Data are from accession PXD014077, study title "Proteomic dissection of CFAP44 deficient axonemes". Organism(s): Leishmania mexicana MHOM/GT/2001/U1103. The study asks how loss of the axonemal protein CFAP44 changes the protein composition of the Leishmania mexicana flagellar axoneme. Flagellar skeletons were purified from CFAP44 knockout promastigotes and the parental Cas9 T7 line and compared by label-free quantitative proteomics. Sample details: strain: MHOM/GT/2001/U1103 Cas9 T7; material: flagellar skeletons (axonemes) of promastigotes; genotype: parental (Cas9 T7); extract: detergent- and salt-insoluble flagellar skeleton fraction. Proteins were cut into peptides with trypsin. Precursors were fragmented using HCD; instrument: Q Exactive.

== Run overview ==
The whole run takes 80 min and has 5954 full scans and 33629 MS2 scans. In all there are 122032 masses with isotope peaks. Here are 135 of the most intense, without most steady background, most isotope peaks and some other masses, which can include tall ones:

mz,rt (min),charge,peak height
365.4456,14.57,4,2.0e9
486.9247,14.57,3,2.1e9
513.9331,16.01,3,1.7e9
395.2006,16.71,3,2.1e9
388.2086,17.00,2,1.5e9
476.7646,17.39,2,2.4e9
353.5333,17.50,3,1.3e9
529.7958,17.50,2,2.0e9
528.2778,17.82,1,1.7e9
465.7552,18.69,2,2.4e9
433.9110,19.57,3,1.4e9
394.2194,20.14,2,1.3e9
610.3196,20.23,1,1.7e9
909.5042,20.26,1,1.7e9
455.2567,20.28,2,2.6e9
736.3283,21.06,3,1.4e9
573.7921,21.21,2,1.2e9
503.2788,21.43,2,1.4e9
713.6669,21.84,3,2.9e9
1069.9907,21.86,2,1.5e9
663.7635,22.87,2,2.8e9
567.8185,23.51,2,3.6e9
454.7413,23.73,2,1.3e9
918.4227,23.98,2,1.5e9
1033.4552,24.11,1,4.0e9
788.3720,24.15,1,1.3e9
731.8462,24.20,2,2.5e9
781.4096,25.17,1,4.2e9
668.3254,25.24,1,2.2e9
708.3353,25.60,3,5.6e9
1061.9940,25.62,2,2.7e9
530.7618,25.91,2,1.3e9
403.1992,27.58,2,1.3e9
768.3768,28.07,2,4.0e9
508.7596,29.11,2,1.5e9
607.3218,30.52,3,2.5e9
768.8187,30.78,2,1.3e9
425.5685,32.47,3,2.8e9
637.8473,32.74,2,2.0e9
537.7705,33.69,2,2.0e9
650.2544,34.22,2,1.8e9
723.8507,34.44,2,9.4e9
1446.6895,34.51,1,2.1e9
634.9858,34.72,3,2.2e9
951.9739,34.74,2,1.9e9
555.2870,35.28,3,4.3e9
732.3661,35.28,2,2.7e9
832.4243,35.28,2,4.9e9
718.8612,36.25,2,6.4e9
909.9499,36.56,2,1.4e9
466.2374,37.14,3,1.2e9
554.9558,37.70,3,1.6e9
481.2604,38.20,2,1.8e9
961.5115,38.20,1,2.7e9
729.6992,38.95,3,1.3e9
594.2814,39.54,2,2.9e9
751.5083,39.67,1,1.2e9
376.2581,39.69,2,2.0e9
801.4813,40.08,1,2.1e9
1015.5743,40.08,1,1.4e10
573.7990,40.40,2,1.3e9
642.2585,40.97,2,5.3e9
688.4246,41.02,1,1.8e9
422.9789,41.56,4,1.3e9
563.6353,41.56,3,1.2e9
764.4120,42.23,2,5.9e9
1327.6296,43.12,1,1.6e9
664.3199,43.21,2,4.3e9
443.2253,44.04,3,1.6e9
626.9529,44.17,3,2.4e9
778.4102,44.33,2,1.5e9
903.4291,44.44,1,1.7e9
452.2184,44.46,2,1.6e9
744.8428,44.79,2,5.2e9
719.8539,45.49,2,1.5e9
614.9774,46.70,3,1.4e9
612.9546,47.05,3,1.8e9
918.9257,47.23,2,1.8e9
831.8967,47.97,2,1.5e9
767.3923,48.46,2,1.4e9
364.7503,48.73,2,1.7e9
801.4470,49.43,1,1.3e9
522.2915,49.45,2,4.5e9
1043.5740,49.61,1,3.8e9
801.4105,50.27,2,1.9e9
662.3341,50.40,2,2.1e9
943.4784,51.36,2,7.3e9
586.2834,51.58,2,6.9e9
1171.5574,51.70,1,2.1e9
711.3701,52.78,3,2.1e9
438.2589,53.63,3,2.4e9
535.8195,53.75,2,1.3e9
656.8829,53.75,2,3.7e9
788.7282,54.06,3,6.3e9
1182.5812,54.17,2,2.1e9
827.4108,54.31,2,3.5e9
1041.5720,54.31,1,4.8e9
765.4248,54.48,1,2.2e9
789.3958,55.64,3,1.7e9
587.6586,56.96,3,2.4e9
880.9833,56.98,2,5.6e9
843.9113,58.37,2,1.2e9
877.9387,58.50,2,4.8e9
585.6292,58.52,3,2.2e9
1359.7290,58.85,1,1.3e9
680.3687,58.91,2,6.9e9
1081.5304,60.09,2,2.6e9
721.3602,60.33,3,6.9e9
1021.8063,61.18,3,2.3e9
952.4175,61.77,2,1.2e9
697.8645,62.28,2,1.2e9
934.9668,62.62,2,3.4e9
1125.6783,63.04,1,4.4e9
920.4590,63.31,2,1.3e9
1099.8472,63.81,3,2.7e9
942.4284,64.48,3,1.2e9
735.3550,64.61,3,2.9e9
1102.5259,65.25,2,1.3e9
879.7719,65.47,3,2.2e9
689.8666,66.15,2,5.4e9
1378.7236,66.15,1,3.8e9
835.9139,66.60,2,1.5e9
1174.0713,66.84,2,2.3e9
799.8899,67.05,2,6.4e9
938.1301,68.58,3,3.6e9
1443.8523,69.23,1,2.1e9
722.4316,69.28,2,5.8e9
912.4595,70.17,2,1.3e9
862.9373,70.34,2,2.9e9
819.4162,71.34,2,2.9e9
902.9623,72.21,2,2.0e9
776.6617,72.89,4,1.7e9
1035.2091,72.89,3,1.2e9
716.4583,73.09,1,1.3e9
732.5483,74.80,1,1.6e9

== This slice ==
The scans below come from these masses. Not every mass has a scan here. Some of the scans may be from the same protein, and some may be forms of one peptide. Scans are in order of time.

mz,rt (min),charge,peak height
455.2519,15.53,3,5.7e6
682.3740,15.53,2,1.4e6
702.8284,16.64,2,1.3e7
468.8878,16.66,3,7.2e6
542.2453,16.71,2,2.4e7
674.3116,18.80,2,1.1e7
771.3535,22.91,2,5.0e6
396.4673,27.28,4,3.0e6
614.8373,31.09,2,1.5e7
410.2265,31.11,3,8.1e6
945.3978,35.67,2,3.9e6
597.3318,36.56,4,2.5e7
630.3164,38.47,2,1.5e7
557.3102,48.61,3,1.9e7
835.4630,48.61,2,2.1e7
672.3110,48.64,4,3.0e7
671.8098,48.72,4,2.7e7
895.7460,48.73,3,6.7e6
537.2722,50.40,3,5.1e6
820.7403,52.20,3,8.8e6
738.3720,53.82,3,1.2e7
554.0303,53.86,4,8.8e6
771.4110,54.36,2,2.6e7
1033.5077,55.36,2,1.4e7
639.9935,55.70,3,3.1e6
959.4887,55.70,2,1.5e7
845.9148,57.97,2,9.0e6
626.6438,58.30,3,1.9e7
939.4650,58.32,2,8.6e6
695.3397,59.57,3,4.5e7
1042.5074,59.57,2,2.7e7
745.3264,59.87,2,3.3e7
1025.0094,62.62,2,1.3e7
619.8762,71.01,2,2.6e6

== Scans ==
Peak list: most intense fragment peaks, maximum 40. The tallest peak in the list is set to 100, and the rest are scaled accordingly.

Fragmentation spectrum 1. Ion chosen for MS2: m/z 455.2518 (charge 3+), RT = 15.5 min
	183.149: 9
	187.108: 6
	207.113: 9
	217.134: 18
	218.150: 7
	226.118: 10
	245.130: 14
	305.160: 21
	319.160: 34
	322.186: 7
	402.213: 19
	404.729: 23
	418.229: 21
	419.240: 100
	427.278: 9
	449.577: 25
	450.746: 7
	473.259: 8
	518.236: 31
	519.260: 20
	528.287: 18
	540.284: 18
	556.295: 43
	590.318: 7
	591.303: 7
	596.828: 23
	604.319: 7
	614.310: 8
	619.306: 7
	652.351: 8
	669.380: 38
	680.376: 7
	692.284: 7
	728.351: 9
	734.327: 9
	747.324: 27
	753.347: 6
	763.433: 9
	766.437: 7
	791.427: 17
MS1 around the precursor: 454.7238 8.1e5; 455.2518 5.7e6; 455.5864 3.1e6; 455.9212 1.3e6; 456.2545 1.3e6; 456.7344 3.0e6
Assignments: 217.134 [int(PF-CO)], 245.130 [int(PF)], 305.160 [y2-NH3+], 322.186 [y2+], 402.213 [y3-NH3+], 404.729 [b7++], 419.240 [y3+], 449.577 [prec-NH3+++], 473.259 [b8++], 540.284 [y8-NH3++], 556.295 [y4+], 596.828 [y9-NH3++], 652.351 [b6+], 791.427 [b7-NH3+]
Ranking:
1) GPIRNNRHPFR 0.90
From: Uncharacterized protein (LMXM_14_1020, E9APU7)

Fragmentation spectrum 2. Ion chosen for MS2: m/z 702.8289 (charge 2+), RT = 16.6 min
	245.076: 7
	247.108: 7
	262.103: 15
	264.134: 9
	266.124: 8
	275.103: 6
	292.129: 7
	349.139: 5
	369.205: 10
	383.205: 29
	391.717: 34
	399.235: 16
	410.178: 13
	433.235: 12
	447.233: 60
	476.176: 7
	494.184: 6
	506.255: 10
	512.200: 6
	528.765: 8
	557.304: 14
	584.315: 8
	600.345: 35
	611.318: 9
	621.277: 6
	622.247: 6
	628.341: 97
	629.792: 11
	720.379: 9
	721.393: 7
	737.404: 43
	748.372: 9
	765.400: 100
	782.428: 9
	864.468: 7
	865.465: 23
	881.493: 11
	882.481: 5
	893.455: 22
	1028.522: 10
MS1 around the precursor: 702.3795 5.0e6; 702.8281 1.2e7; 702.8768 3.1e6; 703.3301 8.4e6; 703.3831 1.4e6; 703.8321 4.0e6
Assignments: 245.076 [y2-NH3+], 262.103 [y2+], 264.134 [int(QY-CO)], 266.124 [int(HQ)], 292.129 [int(QY)], 349.139 [y3+], 383.205 [b7++], 399.235 [b3+], 447.233 [b8++], 494.184 [y4-H2O+], 512.200 [y4+], 528.765 [b9++], 557.304 [b5+], 600.345 [a6+], 611.318 [b6-NH3+], 621.277 [b11-NH3++], 622.247 [y5-H2O+], 628.341 [b6+], 629.792 [b11++], 737.404 [a7+], 748.372 [b7-NH3+], 765.400 [b7+], 865.465 [a8+], 893.455 [b8+]
Ranking:
1) RLEGTAHQYSDQ 0.99
From: 26S protease regulatory subunit (LMXM_03_0540, E9AJT7)

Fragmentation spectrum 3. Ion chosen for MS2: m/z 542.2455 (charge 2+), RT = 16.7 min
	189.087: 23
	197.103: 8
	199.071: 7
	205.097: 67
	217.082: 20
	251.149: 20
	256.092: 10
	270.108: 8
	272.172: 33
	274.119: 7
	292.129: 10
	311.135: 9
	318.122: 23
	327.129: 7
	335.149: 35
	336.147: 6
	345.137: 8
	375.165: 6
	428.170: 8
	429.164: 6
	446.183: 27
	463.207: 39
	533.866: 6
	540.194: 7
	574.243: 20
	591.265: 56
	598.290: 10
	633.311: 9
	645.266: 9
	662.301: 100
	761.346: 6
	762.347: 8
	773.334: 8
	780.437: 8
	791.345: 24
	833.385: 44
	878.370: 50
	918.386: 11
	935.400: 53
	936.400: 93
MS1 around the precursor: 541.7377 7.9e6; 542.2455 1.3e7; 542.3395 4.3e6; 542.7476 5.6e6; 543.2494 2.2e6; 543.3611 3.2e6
Assignments: 189.087 [int(SE-CO)], 199.071 [int(SE-H2O)], 205.097 [b2+], 217.082 [int(SE)], 274.119 [b3-H2O+], 292.129 [b3+], 318.122 [y2-NH3+], 335.149 [y2+], 446.183 [y3-NH3+], 463.207 [y3+], 574.243 [y4-NH3+], 591.265 [y4+], 662.301 [y5+], 773.334 [y6-H2O+], 791.345 [y6+], 878.370 [y7+], 935.400 [y8+], 936.400 [y8+ M+1]
Ranking:
1) FGSEAQQC[+57.0215]R picked at isotope +1 0.90
From: SANT and BTB domain-containing protein (LMXM_28_1630, E9AZY3)

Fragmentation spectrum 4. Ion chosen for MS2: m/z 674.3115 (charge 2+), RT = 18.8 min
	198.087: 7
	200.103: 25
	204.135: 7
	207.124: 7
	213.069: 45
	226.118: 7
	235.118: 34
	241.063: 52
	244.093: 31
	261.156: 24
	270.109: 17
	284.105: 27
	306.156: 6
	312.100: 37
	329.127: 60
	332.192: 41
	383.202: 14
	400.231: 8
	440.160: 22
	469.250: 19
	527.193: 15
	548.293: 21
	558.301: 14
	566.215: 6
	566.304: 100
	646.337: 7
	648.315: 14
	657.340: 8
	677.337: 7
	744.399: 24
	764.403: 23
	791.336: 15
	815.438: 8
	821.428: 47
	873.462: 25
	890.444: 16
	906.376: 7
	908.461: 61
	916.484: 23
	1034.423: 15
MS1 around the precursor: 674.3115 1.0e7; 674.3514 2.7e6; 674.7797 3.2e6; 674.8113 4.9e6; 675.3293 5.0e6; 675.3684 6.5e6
Assignments: 200.103 [int(AQ)], 204.135 [y2+], 207.124 [int(PH-CO)], 213.069 [a2+], 235.118 [int(PH)], 241.063 [b2+], 261.156 [y3+], 284.105 [a3+], 306.156 [int(PHA)], 312.100 [b3+], 332.192 [y4+], 440.160 [b4+], 469.250 [y5+], 527.193 [b5+], 566.304 [y6+], 764.403 [y8+], 821.428 [y9+], 890.444 [y10-H2O+], 908.461 [y10+]
Ranking:
1) C[+39.9949]PAQSGPTPHAGGK 0.75
From: SANT and BTB domain-containing protein (LMXM_28_1630, E9AZY3), if the peptide is right

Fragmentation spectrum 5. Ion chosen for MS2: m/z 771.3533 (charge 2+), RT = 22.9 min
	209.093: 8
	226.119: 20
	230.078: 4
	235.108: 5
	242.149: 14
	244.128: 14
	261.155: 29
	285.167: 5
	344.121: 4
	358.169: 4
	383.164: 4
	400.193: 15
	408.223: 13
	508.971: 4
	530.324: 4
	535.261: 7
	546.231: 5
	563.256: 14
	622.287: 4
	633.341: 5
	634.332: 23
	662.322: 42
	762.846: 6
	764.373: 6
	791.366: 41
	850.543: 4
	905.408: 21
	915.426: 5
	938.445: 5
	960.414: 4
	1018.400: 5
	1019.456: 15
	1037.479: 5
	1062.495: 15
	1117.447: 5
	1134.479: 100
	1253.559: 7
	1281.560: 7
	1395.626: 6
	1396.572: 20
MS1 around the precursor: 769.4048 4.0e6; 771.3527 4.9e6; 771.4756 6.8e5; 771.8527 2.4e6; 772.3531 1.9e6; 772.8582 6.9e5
Assignments: 230.078 [int(ND)], 244.128 [y2-NH3+], 261.155 [y2+], 285.167 [b3+], 344.121 [int(NND)], 383.164 [b4-NH3+], 400.193 [b4+], 408.223 [y3+], 535.261 [a5+], 546.231 [b5-NH3+], 563.256 [b5+], 634.332 [a6+], 662.322 [b6+], 791.366 [b7+], 905.408 [b8+], 1019.456 [b9+], 1117.447 [b10-NH3+], 1134.479 [b10+], 1395.626 [y11-H2O+]
Ranking:
1) AGRDYVENNDFNK 0.99
From: 26S protease regulatory subunit (LMXM_03_0540, E9AJT7)

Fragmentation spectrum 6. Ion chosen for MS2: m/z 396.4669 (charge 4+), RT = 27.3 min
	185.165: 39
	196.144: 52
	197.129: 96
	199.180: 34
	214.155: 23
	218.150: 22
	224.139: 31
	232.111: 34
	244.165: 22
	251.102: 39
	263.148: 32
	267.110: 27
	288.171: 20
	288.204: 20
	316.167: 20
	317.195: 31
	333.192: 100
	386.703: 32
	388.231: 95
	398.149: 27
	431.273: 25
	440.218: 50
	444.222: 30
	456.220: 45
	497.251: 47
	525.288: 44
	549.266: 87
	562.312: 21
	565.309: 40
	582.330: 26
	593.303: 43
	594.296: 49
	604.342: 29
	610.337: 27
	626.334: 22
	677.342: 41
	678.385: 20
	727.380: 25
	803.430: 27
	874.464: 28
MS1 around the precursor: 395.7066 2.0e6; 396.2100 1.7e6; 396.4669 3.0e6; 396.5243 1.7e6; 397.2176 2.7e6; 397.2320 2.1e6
Assignments: 263.148 [y5++], 317.195 [y3+], 388.231 [y4+], 525.288 [y5+], 626.334 [y6+], 727.380 [y7+], 874.464 [y8+]
Ranking:
1) VGPRGEIFTTHAAAR 0.90
From: SANT and BTB domain-containing protein (LMXM_28_1630, E9AZY3)

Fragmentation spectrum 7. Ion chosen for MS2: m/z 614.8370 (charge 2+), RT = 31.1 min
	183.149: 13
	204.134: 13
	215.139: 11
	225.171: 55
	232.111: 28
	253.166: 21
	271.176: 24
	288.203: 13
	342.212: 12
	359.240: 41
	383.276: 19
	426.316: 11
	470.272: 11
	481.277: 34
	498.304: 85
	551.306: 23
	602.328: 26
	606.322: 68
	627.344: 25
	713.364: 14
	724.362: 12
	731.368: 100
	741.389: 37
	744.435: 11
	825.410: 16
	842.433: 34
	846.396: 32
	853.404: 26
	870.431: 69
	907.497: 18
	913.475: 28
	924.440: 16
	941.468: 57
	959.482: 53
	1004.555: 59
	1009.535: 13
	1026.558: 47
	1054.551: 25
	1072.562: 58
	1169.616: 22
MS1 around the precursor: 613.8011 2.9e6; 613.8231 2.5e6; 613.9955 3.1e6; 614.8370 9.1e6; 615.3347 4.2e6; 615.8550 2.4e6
Assignments: 253.166 [b2-NH3+], 271.176 [y2-NH3+], 288.203 [y2+], 342.212 [y3-NH3+], 359.240 [y3+], 383.276 [b3+], 470.272 [y4-H2O+], 481.277 [b4-NH3+], 498.304 [b4+], 602.328 [y5+], 606.322 [prec-NH3++], 627.344 [b5+], 713.364 [y6-H2O+], 724.362 [b6-NH3+], 731.368 [y6+], 741.389 [b6+], 842.433 [a7+], 846.396 [y7+], 853.404 [b7-NH3+], 870.431 [b7+], 913.475 [a8+], 924.440 [b8-NH3+], 941.468 [b8+], 959.482 [y8+], 1026.558 [a9+], 1054.551 [b9+], 1072.562 [y9+]
Ranking:
1) RLLDENEALR 0.99
From: Uncharacterized protein (LMXM_32_3170, E9B4F6)

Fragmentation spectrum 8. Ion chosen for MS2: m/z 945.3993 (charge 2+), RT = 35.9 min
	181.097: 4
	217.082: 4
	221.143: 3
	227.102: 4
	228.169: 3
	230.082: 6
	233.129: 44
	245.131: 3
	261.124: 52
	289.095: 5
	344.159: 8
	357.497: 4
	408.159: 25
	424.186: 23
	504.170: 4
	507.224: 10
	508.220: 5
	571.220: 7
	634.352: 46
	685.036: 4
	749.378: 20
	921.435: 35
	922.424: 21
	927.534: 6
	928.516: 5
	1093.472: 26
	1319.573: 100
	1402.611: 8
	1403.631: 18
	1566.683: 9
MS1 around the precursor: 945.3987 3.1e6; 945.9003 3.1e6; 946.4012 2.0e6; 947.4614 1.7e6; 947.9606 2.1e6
Assignments: 217.082 [int(DT)], 227.102 [int(PE)], 233.129 [a2+], 261.124 [b2+], 408.159 [int(PYM[+15.9949])], 424.186 [b3+], 507.224 [b4-CH4SO+], 571.220 [b4+], 634.352 [y6+], 749.378 [y7+], 921.435 [y9+], 1093.472 [y11+], 1319.573 [y13+], 1402.611 [y14-CH4SO+]
Ranking:
1) YPYM[+15.9949]PEGDGDDTGTSLR 0.90
From: Uncharacterized protein (LMXM_14_1020, E9APU7)

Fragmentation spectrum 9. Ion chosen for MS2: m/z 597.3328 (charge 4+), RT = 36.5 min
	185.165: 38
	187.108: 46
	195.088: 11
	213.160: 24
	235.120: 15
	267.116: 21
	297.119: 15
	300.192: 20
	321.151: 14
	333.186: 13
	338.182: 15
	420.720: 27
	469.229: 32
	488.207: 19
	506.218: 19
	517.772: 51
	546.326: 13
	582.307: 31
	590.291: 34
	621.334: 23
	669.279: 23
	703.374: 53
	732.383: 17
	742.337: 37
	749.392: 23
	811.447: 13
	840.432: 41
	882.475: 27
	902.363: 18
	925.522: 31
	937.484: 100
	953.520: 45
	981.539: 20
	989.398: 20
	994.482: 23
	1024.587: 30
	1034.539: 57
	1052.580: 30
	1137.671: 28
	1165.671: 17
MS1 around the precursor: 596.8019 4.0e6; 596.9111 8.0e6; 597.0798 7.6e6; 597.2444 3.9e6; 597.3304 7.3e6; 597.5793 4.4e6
Assignments: 185.165 [int(VI-CO)], 187.108 [b2+], 213.160 [int(VI)], 235.120 [int(PH)], 300.192 [b3+], 333.186 [y3+], 420.720 [y7++], 517.772 [y9++], 590.291 [y5+], 703.374 [y6+], 840.432 [y7+], 937.484 [y8+], 1034.539 [y9+]
Ranking:
1) SVIVSQARPTVAAAPPHLQEASR picked at isotope +1 0.90
From: Uncharacterized protein (LMXM_32_3170, E9B4F6)

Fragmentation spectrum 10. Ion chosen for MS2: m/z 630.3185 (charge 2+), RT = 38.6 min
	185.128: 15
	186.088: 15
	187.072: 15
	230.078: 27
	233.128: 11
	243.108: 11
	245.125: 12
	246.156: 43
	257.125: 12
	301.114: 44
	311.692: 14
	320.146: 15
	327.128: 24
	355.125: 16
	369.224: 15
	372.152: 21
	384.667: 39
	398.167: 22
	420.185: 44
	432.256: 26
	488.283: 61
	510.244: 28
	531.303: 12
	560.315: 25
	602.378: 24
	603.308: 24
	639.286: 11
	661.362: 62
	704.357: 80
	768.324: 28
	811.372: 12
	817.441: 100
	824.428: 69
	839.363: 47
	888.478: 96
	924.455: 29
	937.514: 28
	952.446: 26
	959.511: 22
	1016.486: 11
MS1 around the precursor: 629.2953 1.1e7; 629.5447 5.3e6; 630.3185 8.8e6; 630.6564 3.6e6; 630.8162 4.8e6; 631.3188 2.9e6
Assignments: 185.128 [int(AL)], 186.088 [int(NA)], 187.072 [b2+], 230.078 [int(DN)], 246.156 [y2+], 257.125 [int(NAA)], 301.114 [b3+], 355.125 [b4-NH3+], 372.152 [b4+], 488.283 [y4+], 603.308 [y5+], 704.357 [y6+], 817.441 [y7+], 888.478 [y8+], 959.511 [y9+]
Ranking:
1) ADNAALTDLEAR 0.99
From: Uncharacterized protein (LMXM_32_3170, E9B4F6)

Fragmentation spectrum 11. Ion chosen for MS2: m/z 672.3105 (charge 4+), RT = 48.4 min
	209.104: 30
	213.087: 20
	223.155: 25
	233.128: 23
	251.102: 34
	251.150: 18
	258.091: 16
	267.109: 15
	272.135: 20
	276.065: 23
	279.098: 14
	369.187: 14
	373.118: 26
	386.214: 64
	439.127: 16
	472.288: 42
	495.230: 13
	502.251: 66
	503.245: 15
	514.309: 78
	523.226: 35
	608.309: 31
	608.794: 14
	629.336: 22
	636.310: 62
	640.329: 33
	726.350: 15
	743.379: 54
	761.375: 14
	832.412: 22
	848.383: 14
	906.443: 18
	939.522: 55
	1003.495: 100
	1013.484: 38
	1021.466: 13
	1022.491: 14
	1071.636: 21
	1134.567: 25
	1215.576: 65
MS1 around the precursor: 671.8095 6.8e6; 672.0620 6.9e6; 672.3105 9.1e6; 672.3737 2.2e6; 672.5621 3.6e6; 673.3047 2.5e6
Assignments: 213.087 [int(PD)], 223.155 [int(HI-CO)], 251.102 [int(DY-CO)], 251.150 [int(HI)], 258.091 [int(PC[+57.0215])], 267.109 [int(EH)], 272.135 [y2-NH3+], 276.065 [int(C[+57.0215]D)], 279.098 [int(DY)], 369.187 [y3-NH3+], 373.118 [int(PC[+57.0215]D)], 386.214 [y3+], 439.127 [int(C[+57.0215]DY)], 502.251 [y8++], 514.309 [y4+], 629.336 [y5+], 726.350 [y6-NH3+], 743.379 [y6+], 906.443 [y7+], 1003.495 [y8+], 1215.576 [y10+]
Ranking:
1) AGGPC[+57.0215]DYLGGAAEHIPDPYNDKPNR picked at isotope +2 0.90
From: Uncharacterized protein (LMXM_14_1020, E9APU7)

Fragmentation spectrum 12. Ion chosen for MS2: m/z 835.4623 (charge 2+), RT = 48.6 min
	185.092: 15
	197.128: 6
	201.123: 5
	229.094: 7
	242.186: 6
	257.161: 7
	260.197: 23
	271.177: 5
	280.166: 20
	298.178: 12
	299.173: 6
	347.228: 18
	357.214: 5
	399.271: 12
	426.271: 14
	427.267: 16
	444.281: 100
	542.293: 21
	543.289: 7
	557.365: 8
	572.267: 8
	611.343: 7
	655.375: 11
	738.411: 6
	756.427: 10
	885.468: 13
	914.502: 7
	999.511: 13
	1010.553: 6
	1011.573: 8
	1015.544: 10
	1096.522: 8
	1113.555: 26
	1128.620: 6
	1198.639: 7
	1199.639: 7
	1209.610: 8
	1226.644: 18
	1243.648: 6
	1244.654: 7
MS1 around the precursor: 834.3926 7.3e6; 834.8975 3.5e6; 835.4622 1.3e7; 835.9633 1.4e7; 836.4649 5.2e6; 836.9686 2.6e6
Assignments: 185.092 [int(PS)], 201.123 [int(SL)], 229.094 [int(NN)], 242.186 [y2-H2O+], 257.161 [b3+], 260.197 [y2+], 280.166 [int(LPS-H2O)], 298.178 [int(LPS)], 299.173 [int(GAGL)], 347.228 [y3+], 399.271 [a5+], 426.271 [y4-H2O+], 427.267 [b5+], 444.281 [y4+], 542.293 [b6+], 557.365 [y5+], 655.375 [b7+], 738.411 [b8-H2O+], 756.427 [b8+], 885.468 [b9+], 914.502 [y8+], 999.511 [b10+], 1015.544 [y9+], 1096.522 [b11-NH3+], 1113.555 [b11+], 1128.620 [y10+], 1198.639 [a12+], 1199.639 [a12+ M+1], 1209.610 [b12-NH3+], 1226.644 [b12+], 1243.648 [y11+], 1244.654 [y11+ M+1]
Ranking:
1) KGAGLDLTENNLPSLK 0.99
From: Uncharacterized protein (LMXM_14_1020, E9APU7)

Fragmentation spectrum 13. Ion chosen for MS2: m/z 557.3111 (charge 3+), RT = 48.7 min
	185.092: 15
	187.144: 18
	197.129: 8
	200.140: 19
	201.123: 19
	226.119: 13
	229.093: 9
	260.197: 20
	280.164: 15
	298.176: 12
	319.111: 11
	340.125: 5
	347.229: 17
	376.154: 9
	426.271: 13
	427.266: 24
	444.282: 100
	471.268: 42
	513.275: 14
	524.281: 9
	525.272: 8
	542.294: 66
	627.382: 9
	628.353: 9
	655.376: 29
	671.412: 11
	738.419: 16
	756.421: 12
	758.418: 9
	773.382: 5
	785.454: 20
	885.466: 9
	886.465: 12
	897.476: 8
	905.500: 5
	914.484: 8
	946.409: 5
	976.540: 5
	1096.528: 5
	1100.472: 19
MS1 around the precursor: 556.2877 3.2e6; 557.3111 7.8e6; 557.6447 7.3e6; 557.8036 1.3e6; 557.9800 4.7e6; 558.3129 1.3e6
Same neutral mass as scan 12, at another charge and at about the same time. Shared peaks include scan 12's b6+, b7+, b8+, b9+, y2+, y3+, y4+ and y8+.
Assignments: 185.092 [int(PS)], 201.123 [int(SL)], 229.093 [int(NN)], 260.197 [y2+], 280.164 [int(LPS-H2O)], 298.176 [int(LPS)], 347.229 [y3+], 426.271 [y4-H2O+], 427.266 [b5+], 444.282 [y4+], 524.281 [b6-H2O+], 525.272 [b6-NH3+], 542.294 [b6+], 627.382 [a7+], 655.376 [b7+], 671.412 [y6+], 738.419 [b8-H2O+], 756.421 [b8+], 785.454 [y7+], 885.466 [b9+], 897.476 [y8-NH3+], 914.484 [y8+], 1096.528 [b11-NH3+]
Ranking:
1) KGAGLDLTENNLPSLK 0.99
From: Uncharacterized protein (LMXM_14_1020, E9APU7)

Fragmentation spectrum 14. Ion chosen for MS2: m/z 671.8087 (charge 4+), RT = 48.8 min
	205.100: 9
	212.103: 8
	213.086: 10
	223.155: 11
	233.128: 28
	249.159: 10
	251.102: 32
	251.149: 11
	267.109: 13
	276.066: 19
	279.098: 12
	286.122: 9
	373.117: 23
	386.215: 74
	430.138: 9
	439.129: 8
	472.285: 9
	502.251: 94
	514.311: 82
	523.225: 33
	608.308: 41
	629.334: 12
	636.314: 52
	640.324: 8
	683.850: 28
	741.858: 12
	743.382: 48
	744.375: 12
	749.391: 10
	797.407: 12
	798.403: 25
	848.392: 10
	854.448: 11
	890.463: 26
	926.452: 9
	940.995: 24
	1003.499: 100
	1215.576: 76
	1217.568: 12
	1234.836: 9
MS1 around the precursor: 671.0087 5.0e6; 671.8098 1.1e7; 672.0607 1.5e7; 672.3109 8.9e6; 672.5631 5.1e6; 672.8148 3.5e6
Assignments: 212.103 [int(PN)], 213.086 [int(PD)], 223.155 [int(HI-CO)], 251.102 [int(DY-CO)], 251.149 [int(HI)], 267.109 [int(EH)], 276.066 [int(C[+57.0215]D)], 279.098 [int(DY)], 373.117 [int(PC[+57.0215]D)], 386.215 [y3+], 430.138 [int(GPC[+57.0215]D)], 439.129 [int(C[+57.0215]DY)], 502.251 [y8++], 514.311 [y4+], 629.334 [y5+], 743.382 [y6+], 1003.499 [y8+], 1215.576 [y10+]
Ranking:
1) AGGPC[+57.0215]DYLGGAAEHIPDPYNDKPNR 0.90
From: Uncharacterized protein (LMXM_14_1020, E9APU7)

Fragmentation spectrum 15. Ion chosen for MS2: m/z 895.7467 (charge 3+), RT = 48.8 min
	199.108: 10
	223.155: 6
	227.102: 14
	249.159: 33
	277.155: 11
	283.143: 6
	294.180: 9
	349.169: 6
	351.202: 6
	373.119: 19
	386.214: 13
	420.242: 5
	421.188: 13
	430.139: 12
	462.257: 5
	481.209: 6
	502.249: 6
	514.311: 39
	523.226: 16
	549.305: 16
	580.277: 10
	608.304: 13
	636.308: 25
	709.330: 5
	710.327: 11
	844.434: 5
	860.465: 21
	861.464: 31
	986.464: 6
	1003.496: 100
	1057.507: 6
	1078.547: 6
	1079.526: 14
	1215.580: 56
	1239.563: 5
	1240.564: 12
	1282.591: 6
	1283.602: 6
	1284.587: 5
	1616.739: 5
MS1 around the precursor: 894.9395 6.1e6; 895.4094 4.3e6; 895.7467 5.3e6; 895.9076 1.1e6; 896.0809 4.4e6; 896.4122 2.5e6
Assignments: 283.143 [b4+], 373.119 [int(PC[+57.0215]D)], 386.214 [y3+], 430.139 [int(GPC[+57.0215]D)], 502.249 [y8++], 514.311 [y4+], 986.464 [y8-NH3+], 1003.496 [y8+], 1215.580 [y10+]
Ranking:
1) AGGPC[+57.0215]DYLGGAAEHIPDPYNDKPNR picked at isotope +1 0.60
From: Uncharacterized protein (LMXM_14_1020, E9APU7), if the peptide is right

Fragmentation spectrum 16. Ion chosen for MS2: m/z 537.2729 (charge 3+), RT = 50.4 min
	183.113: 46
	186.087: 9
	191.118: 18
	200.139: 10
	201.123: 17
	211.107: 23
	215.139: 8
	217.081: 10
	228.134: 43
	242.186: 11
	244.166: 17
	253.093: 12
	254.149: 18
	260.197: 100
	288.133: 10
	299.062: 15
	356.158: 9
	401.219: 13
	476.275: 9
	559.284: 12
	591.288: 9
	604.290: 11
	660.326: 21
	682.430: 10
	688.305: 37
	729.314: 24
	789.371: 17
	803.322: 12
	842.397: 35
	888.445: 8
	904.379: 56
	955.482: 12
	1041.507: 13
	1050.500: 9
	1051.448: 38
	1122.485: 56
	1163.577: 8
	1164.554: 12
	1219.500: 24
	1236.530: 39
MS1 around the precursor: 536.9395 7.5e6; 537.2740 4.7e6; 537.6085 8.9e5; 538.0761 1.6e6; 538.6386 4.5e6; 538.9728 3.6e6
Assignments: 200.139 [a2+], 211.107 [b2-NH3+], 228.134 [b2+], 242.186 [y2-H2O+], 260.197 [y2+], 476.275 [y4+], 1163.577 [y9+]
Ranking:
1) LNAFTDRWETDLK picked at isotope +1 0.80
From: Uncharacterized protein (LMXM_32_3170, E9B4F6), if the peptide is right

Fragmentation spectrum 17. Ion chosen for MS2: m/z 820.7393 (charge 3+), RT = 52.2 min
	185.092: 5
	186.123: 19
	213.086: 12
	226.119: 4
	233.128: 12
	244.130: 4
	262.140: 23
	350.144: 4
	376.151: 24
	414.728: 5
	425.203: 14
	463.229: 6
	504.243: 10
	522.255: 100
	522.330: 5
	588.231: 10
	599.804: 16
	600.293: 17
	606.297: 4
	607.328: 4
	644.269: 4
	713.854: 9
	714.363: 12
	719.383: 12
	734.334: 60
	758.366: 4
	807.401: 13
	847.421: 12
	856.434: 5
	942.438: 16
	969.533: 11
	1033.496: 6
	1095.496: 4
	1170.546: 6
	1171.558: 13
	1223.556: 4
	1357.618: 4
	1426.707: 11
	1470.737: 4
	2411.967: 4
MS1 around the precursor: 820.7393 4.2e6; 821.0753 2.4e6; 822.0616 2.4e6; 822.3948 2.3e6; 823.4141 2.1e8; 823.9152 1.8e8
Assignments: 185.092 [int(PD-CO)], 186.123 [int(GK)], 213.086 [int(PD)], 226.119 [b5-H2O++], 244.130 [y2-H2O+], 262.140 [y2+], 350.144 [int(PDH)], 376.151 [int(DPY)], 425.203 [y3+], 463.229 [int(PDHL)], 504.243 [y4-H2O+], 522.255 [y4+], 588.231 [int(PDPYD)], 599.804 [b12++], 606.297 [b6+], 713.854 [b14++], 719.383 [b7+], 734.334 [y6+], 847.421 [y7+], 856.434 [b8+], 969.533 [b9+], 1033.496 [y8+], 1426.707 [b14+]
Ranking:
1) AGKPDHLHIGGDVEWIPDPYDK picked at isotope +1 0.99
From: Uncharacterized protein (LMXM_14_1020, E9APU7)

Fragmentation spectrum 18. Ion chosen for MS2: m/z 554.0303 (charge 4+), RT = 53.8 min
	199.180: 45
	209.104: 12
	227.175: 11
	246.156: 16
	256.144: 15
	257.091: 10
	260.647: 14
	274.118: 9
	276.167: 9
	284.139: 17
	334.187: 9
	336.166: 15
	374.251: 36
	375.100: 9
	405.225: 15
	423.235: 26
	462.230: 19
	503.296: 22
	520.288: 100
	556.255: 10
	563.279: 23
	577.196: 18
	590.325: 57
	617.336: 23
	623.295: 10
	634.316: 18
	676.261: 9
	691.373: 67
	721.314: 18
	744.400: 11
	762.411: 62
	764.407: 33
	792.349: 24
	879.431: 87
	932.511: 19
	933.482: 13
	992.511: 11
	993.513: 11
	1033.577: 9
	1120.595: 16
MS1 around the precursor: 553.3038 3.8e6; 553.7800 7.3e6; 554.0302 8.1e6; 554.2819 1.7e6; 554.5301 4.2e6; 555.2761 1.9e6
Assignments: 274.118 [b2+], 334.187 [int(PVH)], 374.251 [y3+], 405.225 [int(PVHA)], 503.296 [y4+], 590.325 [y5+], 691.373 [y6+], 744.400 [y7-H2O+], 762.411 [y7+], 932.511 [y9+], 1120.595 [y11+]
Ranking:
1) WSMPVHAPWSTGLATSEARK picked at isotope +1 0.90
From: Uncharacterized protein (LMXM_14_1020, E9APU7)

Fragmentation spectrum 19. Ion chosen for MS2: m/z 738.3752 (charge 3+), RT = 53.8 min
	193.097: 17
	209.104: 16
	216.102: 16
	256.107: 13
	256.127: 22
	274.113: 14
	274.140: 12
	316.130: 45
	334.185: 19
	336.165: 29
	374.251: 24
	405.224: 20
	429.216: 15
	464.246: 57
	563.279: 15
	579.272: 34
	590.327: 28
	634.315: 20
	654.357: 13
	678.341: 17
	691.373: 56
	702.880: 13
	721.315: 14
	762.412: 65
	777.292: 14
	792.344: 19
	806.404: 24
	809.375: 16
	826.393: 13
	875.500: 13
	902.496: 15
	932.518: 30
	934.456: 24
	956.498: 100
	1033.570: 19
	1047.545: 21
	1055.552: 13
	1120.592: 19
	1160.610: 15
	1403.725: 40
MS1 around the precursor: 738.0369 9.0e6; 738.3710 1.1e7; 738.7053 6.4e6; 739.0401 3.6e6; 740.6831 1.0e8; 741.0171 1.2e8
Assignments: 256.107 [b2-H2O+], 274.113 [b2+], 316.130 [int(SMP)], 334.185 [int(PVH)], 374.251 [y3+], 405.224 [int(PVHA)], 590.327 [y5+], 691.373 [y6+], 762.412 [y7+], 806.404 [y15++], 809.375 [b7+], 875.500 [y8+], 932.518 [y9+], 1033.570 [y10+], 1120.592 [y11+], 1403.725 [y13+]
Ranking:
1) WSMPVHAPWSTGLATSEARK picked at isotope +1 0.99
From: Uncharacterized protein (LMXM_14_1020, E9APU7)

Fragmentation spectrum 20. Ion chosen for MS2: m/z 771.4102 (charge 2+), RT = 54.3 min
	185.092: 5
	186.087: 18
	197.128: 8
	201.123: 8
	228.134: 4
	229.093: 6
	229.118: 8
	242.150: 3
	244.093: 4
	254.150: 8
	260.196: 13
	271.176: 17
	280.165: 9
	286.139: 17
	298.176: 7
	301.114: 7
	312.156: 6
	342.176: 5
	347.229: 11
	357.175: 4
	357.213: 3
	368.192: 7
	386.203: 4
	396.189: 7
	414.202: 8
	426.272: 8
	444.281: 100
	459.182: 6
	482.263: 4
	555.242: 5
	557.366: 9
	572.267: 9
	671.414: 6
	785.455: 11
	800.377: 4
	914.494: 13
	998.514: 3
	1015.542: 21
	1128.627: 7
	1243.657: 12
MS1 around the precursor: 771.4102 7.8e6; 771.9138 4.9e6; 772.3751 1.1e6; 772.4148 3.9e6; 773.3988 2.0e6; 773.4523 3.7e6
Against scan 12, the neutral mass is about 128.10 Da lighter. Recurring here: scan 12's y2+, y3+, y4+, y5+, y8+, y9+, y10+ and y11+.
Assignments: 185.092 [int(PS)], 186.087 [b3+], 201.123 [int(SL)], 228.134 [int(NL)], 229.093 [int(NN)], 229.118 [int(LD)], 242.150 [int(AGL)], 244.093 [int(EN)], 260.196 [y2+], 280.165 [int(LPS-H2O)], 286.139 [int(GLD)], 298.176 [int(LPS)], 342.176 [int(NNL)], 347.229 [y3+], 357.175 [int(AGLD)], 386.203 [a5+], 396.189 [b5-H2O+], 414.202 [b5+], 426.272 [y4-H2O+], 444.281 [y4+], 459.182 [int(TENN)], 557.366 [y5+], 671.414 [y6+], 785.455 [y7+], 914.494 [y8+], 998.514 [y9-NH3+], 1015.542 [y9+], 1128.627 [y10+], 1243.657 [y11+]
Ranking:
1) GAGLDLTENNLPSLK 0.99
From: Uncharacterized protein (LMXM_14_1020, E9APU7)

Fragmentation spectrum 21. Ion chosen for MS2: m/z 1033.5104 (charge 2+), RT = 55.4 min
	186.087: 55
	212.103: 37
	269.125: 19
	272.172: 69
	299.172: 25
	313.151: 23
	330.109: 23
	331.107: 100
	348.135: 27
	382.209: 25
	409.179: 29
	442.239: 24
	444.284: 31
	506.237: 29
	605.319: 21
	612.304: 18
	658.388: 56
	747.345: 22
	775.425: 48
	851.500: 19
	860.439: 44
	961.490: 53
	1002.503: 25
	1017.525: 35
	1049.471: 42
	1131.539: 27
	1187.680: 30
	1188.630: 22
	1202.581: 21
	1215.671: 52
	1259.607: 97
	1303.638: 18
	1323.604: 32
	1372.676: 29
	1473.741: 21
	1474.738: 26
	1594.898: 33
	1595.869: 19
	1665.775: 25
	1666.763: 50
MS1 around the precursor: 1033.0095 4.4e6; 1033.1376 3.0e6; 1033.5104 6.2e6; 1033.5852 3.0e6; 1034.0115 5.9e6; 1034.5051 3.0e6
Assignments: -
Ranking: unidentified

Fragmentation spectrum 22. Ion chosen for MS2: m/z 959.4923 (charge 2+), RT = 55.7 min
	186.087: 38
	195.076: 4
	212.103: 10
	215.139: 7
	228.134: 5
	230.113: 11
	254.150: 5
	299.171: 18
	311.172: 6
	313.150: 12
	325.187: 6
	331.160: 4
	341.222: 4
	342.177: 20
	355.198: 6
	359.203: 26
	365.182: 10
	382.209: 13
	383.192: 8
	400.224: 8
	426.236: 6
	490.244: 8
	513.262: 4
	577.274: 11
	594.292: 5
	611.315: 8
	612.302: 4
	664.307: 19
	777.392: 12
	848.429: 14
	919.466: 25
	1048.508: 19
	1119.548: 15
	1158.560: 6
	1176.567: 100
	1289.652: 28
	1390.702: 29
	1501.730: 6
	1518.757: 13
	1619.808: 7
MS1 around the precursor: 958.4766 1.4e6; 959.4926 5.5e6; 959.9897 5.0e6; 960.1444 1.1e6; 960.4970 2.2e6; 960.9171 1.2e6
Assignments: 186.087 [b2+], 212.103 [int(TQ-H2O)], 215.139 [int(LT)], 228.134 [int(NL)], 230.113 [int(TQ)], 299.171 [b3+], 313.150 [int(TQT-H2O)], 331.160 [int(TQT)], 342.177 [y3-NH3+], 359.203 [y3+], 382.209 [b4-H2O+], 383.192 [b4-NH3+], 490.244 [y4+], 577.274 [y5+], 611.315 [b6-H2O+], 612.302 [b6-NH3+], 664.307 [y6+], 777.392 [y7+], 848.429 [y8+], 919.466 [y9+], 1048.508 [y10+], 1119.548 [y11+], 1158.560 [y12-H2O+], 1176.567 [y12+], 1289.652 [y13+], 1390.702 [y14+], 1501.730 [y15-NH3+], 1518.757 [y15+], 1619.808 [y16+]
Ranking:
1) ANLTQTIGAEAALSSMPSR 0.99
From: Uncharacterized protein (LMXM_14_1020, E9APU7)

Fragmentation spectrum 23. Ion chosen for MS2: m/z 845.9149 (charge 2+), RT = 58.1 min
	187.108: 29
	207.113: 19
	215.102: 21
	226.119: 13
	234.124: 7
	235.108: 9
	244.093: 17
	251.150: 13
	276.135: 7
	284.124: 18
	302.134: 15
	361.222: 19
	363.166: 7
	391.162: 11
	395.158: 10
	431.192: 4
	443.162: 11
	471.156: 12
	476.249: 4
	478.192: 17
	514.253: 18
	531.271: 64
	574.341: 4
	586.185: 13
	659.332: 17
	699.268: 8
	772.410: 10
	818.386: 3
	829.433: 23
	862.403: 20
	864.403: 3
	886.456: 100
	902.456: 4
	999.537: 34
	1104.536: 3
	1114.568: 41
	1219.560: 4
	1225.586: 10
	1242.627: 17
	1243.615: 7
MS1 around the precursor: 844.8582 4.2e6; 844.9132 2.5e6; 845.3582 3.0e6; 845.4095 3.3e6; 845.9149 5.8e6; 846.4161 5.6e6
Assignments: 187.108 [a2+], 207.113 [int(SF-CO)], 215.102 [b2+], 226.119 [int(QP)], 235.108 [int(SF)], 244.093 [int(QD)], 276.135 [int(FQ)], 284.124 [b3-H2O+], 302.134 [b3+], 363.166 [int(SFQ)], 391.162 [int(FQD)], 431.192 [b4-H2O+], 478.192 [int(SFQD)], 531.271 [y4+], 659.332 [y5+], 772.410 [y6+], 829.433 [y7+], 862.403 [b8+], 886.456 [y8+], 999.537 [y9+], 1114.568 [y10+], 1225.586 [y11-NH3+], 1242.627 [y11+]
Ranking:
1) DVSFQDIGGLQPQMR 0.99
From: 26S protease regulatory subunit (LMXM_03_0540, E9AJT7)

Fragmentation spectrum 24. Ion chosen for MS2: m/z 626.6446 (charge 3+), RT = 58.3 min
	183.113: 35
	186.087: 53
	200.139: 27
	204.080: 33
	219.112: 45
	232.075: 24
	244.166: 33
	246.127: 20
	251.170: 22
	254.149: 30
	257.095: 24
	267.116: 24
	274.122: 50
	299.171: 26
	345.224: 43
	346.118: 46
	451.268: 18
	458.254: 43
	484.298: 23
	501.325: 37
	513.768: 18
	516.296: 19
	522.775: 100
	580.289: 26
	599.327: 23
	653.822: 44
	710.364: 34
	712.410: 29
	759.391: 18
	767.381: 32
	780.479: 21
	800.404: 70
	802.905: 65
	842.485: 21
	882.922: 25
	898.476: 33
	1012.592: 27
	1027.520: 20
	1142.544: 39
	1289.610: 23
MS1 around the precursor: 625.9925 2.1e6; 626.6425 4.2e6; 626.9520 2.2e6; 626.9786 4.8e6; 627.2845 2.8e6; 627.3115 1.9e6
Assignments: 186.087 [int(AN)], 204.080 [int(C[+57.0215]A-CO)], 232.075 [int(C[+57.0215]A)], 246.127 [a2+], 274.122 [b2+], 299.171 [int(ANL)], 345.224 [y3+], 346.118 [int(C[+57.0215]AN)], 458.254 [y8++], 484.298 [y4-NH3+], 501.325 [y4+], 513.768 [y9-H2O++], 522.775 [y9++], 580.289 [y10++], 599.327 [y5-NH3+], 653.822 [y11++], 710.364 [y12++], 712.410 [y6-NH3+], 767.381 [y13++], 802.905 [y14++], 882.922 [y15++], 898.476 [y8-NH3+], 1027.520 [y9-NH3+], 1142.544 [y10-NH3+], 1289.610 [y11-NH3+]
Ranking:
1) LC[+57.0215]ANLFDEGELDRLGR 0.99
From: SANT and BTB domain-containing protein (LMXM_28_1630, E9AZY3)

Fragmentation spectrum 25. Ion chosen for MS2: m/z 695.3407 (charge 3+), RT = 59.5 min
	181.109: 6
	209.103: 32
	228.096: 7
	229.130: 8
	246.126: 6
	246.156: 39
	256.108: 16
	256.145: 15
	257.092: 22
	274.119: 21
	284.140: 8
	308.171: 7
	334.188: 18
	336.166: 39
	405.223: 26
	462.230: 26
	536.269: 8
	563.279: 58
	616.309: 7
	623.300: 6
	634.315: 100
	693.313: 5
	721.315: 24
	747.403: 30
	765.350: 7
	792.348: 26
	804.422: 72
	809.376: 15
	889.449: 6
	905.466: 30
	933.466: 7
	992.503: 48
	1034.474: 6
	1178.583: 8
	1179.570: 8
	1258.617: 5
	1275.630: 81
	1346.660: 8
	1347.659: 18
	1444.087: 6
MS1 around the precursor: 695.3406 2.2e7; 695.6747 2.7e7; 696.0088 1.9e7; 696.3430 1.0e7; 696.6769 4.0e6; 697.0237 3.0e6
Assignments: 181.109 [int(HA-CO)], 209.103 [int(HA)], 229.130 [y2-NH3+], 246.126 [a2+], 246.156 [y2+], 256.108 [b2-H2O+], 256.145 [int(PW-CO)], 274.119 [b2+], 284.140 [int(PW)], 308.171 [int(VHA)], 334.188 [int(PVH)], 405.223 [int(PVHA)], 462.230 [y4+], 563.279 [y5+], 616.309 [y6-H2O+], 634.315 [y6+], 747.403 [y7+], 804.422 [y8+], 809.376 [b7+], 905.466 [y9+], 992.503 [y10+], 1178.583 [y11+], 1258.617 [y12-NH3+], 1275.630 [y12+], 1346.660 [y13+]
Ranking:
1) WSMPVHAPWSTGLATSEAR 0.99
From: Uncharacterized protein (LMXM_14_1020, E9APU7)

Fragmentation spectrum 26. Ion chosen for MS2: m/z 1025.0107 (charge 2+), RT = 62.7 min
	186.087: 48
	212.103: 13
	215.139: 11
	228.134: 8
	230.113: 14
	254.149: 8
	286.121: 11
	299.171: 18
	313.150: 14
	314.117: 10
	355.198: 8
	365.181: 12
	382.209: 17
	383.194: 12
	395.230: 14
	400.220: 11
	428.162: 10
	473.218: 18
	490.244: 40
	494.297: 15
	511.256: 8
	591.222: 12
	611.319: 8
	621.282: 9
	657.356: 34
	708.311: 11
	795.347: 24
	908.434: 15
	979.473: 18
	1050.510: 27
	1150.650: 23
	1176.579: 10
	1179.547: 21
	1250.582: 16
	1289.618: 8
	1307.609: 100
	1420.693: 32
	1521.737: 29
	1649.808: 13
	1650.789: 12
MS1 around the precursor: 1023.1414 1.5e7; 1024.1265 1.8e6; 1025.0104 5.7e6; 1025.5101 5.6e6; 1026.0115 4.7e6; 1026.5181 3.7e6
Compared with scan 22, the neutral mass is about 131.04 Da heavier. Recurring here: that scan's b2+ and b3+. Shifted by that mass: scan 22's y3+ to 490.244 (y4+ here), y4+ to 621.282 (y5+ here), y5+ to 708.311 (y6+ here), y6+ to 795.347 (y7+ here), y7+ to 908.434 (y8+ here).
Assignments: 186.087 [b2+], 212.103 [int(TQ-H2O)], 215.139 [int(LT)], 228.134 [int(NL)], 230.113 [int(TQ)], 299.171 [b3+], 382.209 [b4-H2O+], 383.194 [b4-NH3+], 400.220 [b4+], 473.218 [y4-NH3+], 490.244 [y4+], 511.256 [b5-NH3+], 611.319 [b6-H2O+], 621.282 [y5+], 708.311 [y6+], 795.347 [y7+], 908.434 [y8+], 979.473 [y9+], 1050.510 [y10+], 1179.547 [y11+], 1250.582 [y12+], 1307.609 [y13+], 1420.693 [y14+], 1521.737 [y15+], 1649.808 [y16+]
Ranking:
1) ANLTQTIGAEAALSSMPSRM 0.99
From: Uncharacterized protein (LMXM_14_1020, E9APU7)

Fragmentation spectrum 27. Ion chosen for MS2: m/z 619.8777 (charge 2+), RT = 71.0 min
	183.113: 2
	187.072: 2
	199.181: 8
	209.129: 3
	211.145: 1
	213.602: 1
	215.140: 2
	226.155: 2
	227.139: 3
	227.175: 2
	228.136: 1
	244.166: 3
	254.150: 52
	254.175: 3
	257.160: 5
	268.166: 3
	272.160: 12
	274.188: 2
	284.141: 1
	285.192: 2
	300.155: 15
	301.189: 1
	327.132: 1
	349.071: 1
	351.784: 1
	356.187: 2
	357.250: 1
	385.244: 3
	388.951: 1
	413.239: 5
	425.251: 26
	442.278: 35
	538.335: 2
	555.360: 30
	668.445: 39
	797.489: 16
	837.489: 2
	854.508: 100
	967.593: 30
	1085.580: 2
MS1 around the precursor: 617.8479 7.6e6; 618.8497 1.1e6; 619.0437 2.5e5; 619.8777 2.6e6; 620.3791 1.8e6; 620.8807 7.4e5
Assignments: 187.072 [int(GE)], 199.181 [int(LL-CO)], 211.145 [int(LP)], 215.140 [int(TL)], 227.175 [int(LL)], 244.166 [a3+], 254.150 [b3-H2O+], 257.160 [y2-NH3+], 268.166 [int(PAV)], 272.160 [b3+], 274.188 [y2+], 300.155 [int(LGE)], 357.250 [a4+], 385.244 [b4+], 413.239 [int(LLGE)], 425.251 [y4-NH3+], 442.278 [y4+], 538.335 [y5-NH3+], 555.360 [y5+], 668.445 [y6+], 837.489 [y8-NH3+], 854.508 [y8+], 967.593 [y9+]
Ranking:
1) GTLLGEILPAVR 0.99
From: Uncharacterized protein (LMXM_32_3170, E9B4F6)

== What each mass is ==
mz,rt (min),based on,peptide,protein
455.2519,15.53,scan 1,GPIRNNRHPFR,Uncharacterized protein (E9APU7)
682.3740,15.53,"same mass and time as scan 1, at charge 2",GPIRNNRHPFR,Uncharacterized protein (E9APU7)
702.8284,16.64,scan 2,RLEGTAHQYSDQ,26S protease regulatory subunit (E9AJT7)
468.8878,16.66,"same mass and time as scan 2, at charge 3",RLEGTAHQYSDQ,26S protease regulatory subunit (E9AJT7)
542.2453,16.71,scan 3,FGSEAQQC[+57.0215]R picked at isotope +1,SANT and BTB domain-containing protein (E9AZY3)
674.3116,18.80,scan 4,C[+39.9949]PAQSGPTPHAGGK (uncertain),"SANT and BTB domain-containing protein (E9AZY3), if the peptide is right"
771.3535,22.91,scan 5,AGRDYVENNDFNK,26S protease regulatory subunit (E9AJT7)
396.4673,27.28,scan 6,VGPRGEIFTTHAAAR,SANT and BTB domain-containing protein (E9AZY3)
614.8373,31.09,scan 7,RLLDENEALR,Uncharacterized protein (E9B4F6)
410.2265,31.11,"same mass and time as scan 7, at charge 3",RLLDENEALR,Uncharacterized protein (E9B4F6)
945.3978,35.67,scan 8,YPYM[+15.9949]PEGDGDDTGTSLR,Uncharacterized protein (E9APU7)
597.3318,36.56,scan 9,SVIVSQARPTVAAAPPHLQEASR picked at isotope +1,Uncharacterized protein (E9B4F6)
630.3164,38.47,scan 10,ADNAALTDLEAR,Uncharacterized protein (E9B4F6)
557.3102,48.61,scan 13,KGAGLDLTENNLPSLK,Uncharacterized protein (E9APU7)
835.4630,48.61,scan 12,KGAGLDLTENNLPSLK,Uncharacterized protein (E9APU7)
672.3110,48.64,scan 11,AGGPC[+57.0215]DYLGGAAEHIPDPYNDKPNR picked at isotope +2,Uncharacterized protein (E9APU7)
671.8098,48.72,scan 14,AGGPC[+57.0215]DYLGGAAEHIPDPYNDKPNR,Uncharacterized protein (E9APU7)
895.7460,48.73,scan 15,AGGPC[+57.0215]DYLGGAAEHIPDPYNDKPNR picked at isotope +1 (uncertain),"Uncharacterized protein (E9APU7), if the peptide is right"
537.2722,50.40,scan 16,LNAFTDRWETDLK picked at isotope +1 (uncertain),"Uncharacterized protein (E9B4F6), if the peptide is right"
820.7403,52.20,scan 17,AGKPDHLHIGGDVEWIPDPYDK picked at isotope +1,Uncharacterized protein (E9APU7)
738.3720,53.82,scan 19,WSMPVHAPWSTGLATSEARK picked at isotope +1,Uncharacterized protein (E9APU7)
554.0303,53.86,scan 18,WSMPVHAPWSTGLATSEARK picked at isotope +1,Uncharacterized protein (E9APU7)
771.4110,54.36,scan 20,GAGLDLTENNLPSLK,Uncharacterized protein (E9APU7)
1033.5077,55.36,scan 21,unknown,-
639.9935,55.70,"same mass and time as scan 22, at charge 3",ANLTQTIGAEAALSSMPSR,Uncharacterized protein (E9APU7)
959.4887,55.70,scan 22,ANLTQTIGAEAALSSMPSR,Uncharacterized protein (E9APU7)
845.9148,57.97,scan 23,DVSFQDIGGLQPQMR,26S protease regulatory subunit (E9AJT7)
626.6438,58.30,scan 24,LC[+57.0215]ANLFDEGELDRLGR,SANT and BTB domain-containing protein (E9AZY3)
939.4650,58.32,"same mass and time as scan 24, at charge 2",LC[+57.0215]ANLFDEGELDRLGR,SANT and BTB domain-containing protein (E9AZY3)
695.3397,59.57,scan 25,WSMPVHAPWSTGLATSEAR,Uncharacterized protein (E9APU7)
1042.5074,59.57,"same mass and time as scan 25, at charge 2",WSMPVHAPWSTGLATSEAR,Uncharacterized protein (E9APU7)
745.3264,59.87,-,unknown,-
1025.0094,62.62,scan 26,ANLTQTIGAEAALSSMPSRM,Uncharacterized protein (E9APU7)
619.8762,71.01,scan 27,GTLLGEILPAVR,Uncharacterized protein (E9B4F6)

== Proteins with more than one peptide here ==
- Scans 1, 8, 11, 12, 13, 14, 17, 18, 19, 20, 22, 25 and 26: 10 peptides of Uncharacterized protein (LMXM_14_1020, E9APU7). These scans cover residues 133-149, 155-179, 216-248, 256-290 and 295-314 of its 314 residues. Scan 15 may belong here too.
- Scans 2, 5 and 23: 3 peptides of 26S protease regulatory subunit (LMXM_03_0540, E9AJT7). These scans cover residues 136-150, 363-375 and 385-396 of its 396 residues.
- Scans 3, 6 and 24: 3 peptides of SANT and BTB domain-containing protein (LMXM_28_1630, E9AZY3). These scans cover residues 231-246, 281-295 and 513-521 of its 606 residues. Scan 4 may belong here too.
- Scans 7, 9, 10 and 27: 4 peptides of Uncharacterized protein (LMXM_32_3170, E9B4F6). These scans cover residues 121-130, 321-332, 360-382 and 395-406 of its 529 residues. Scan 16 may belong here too.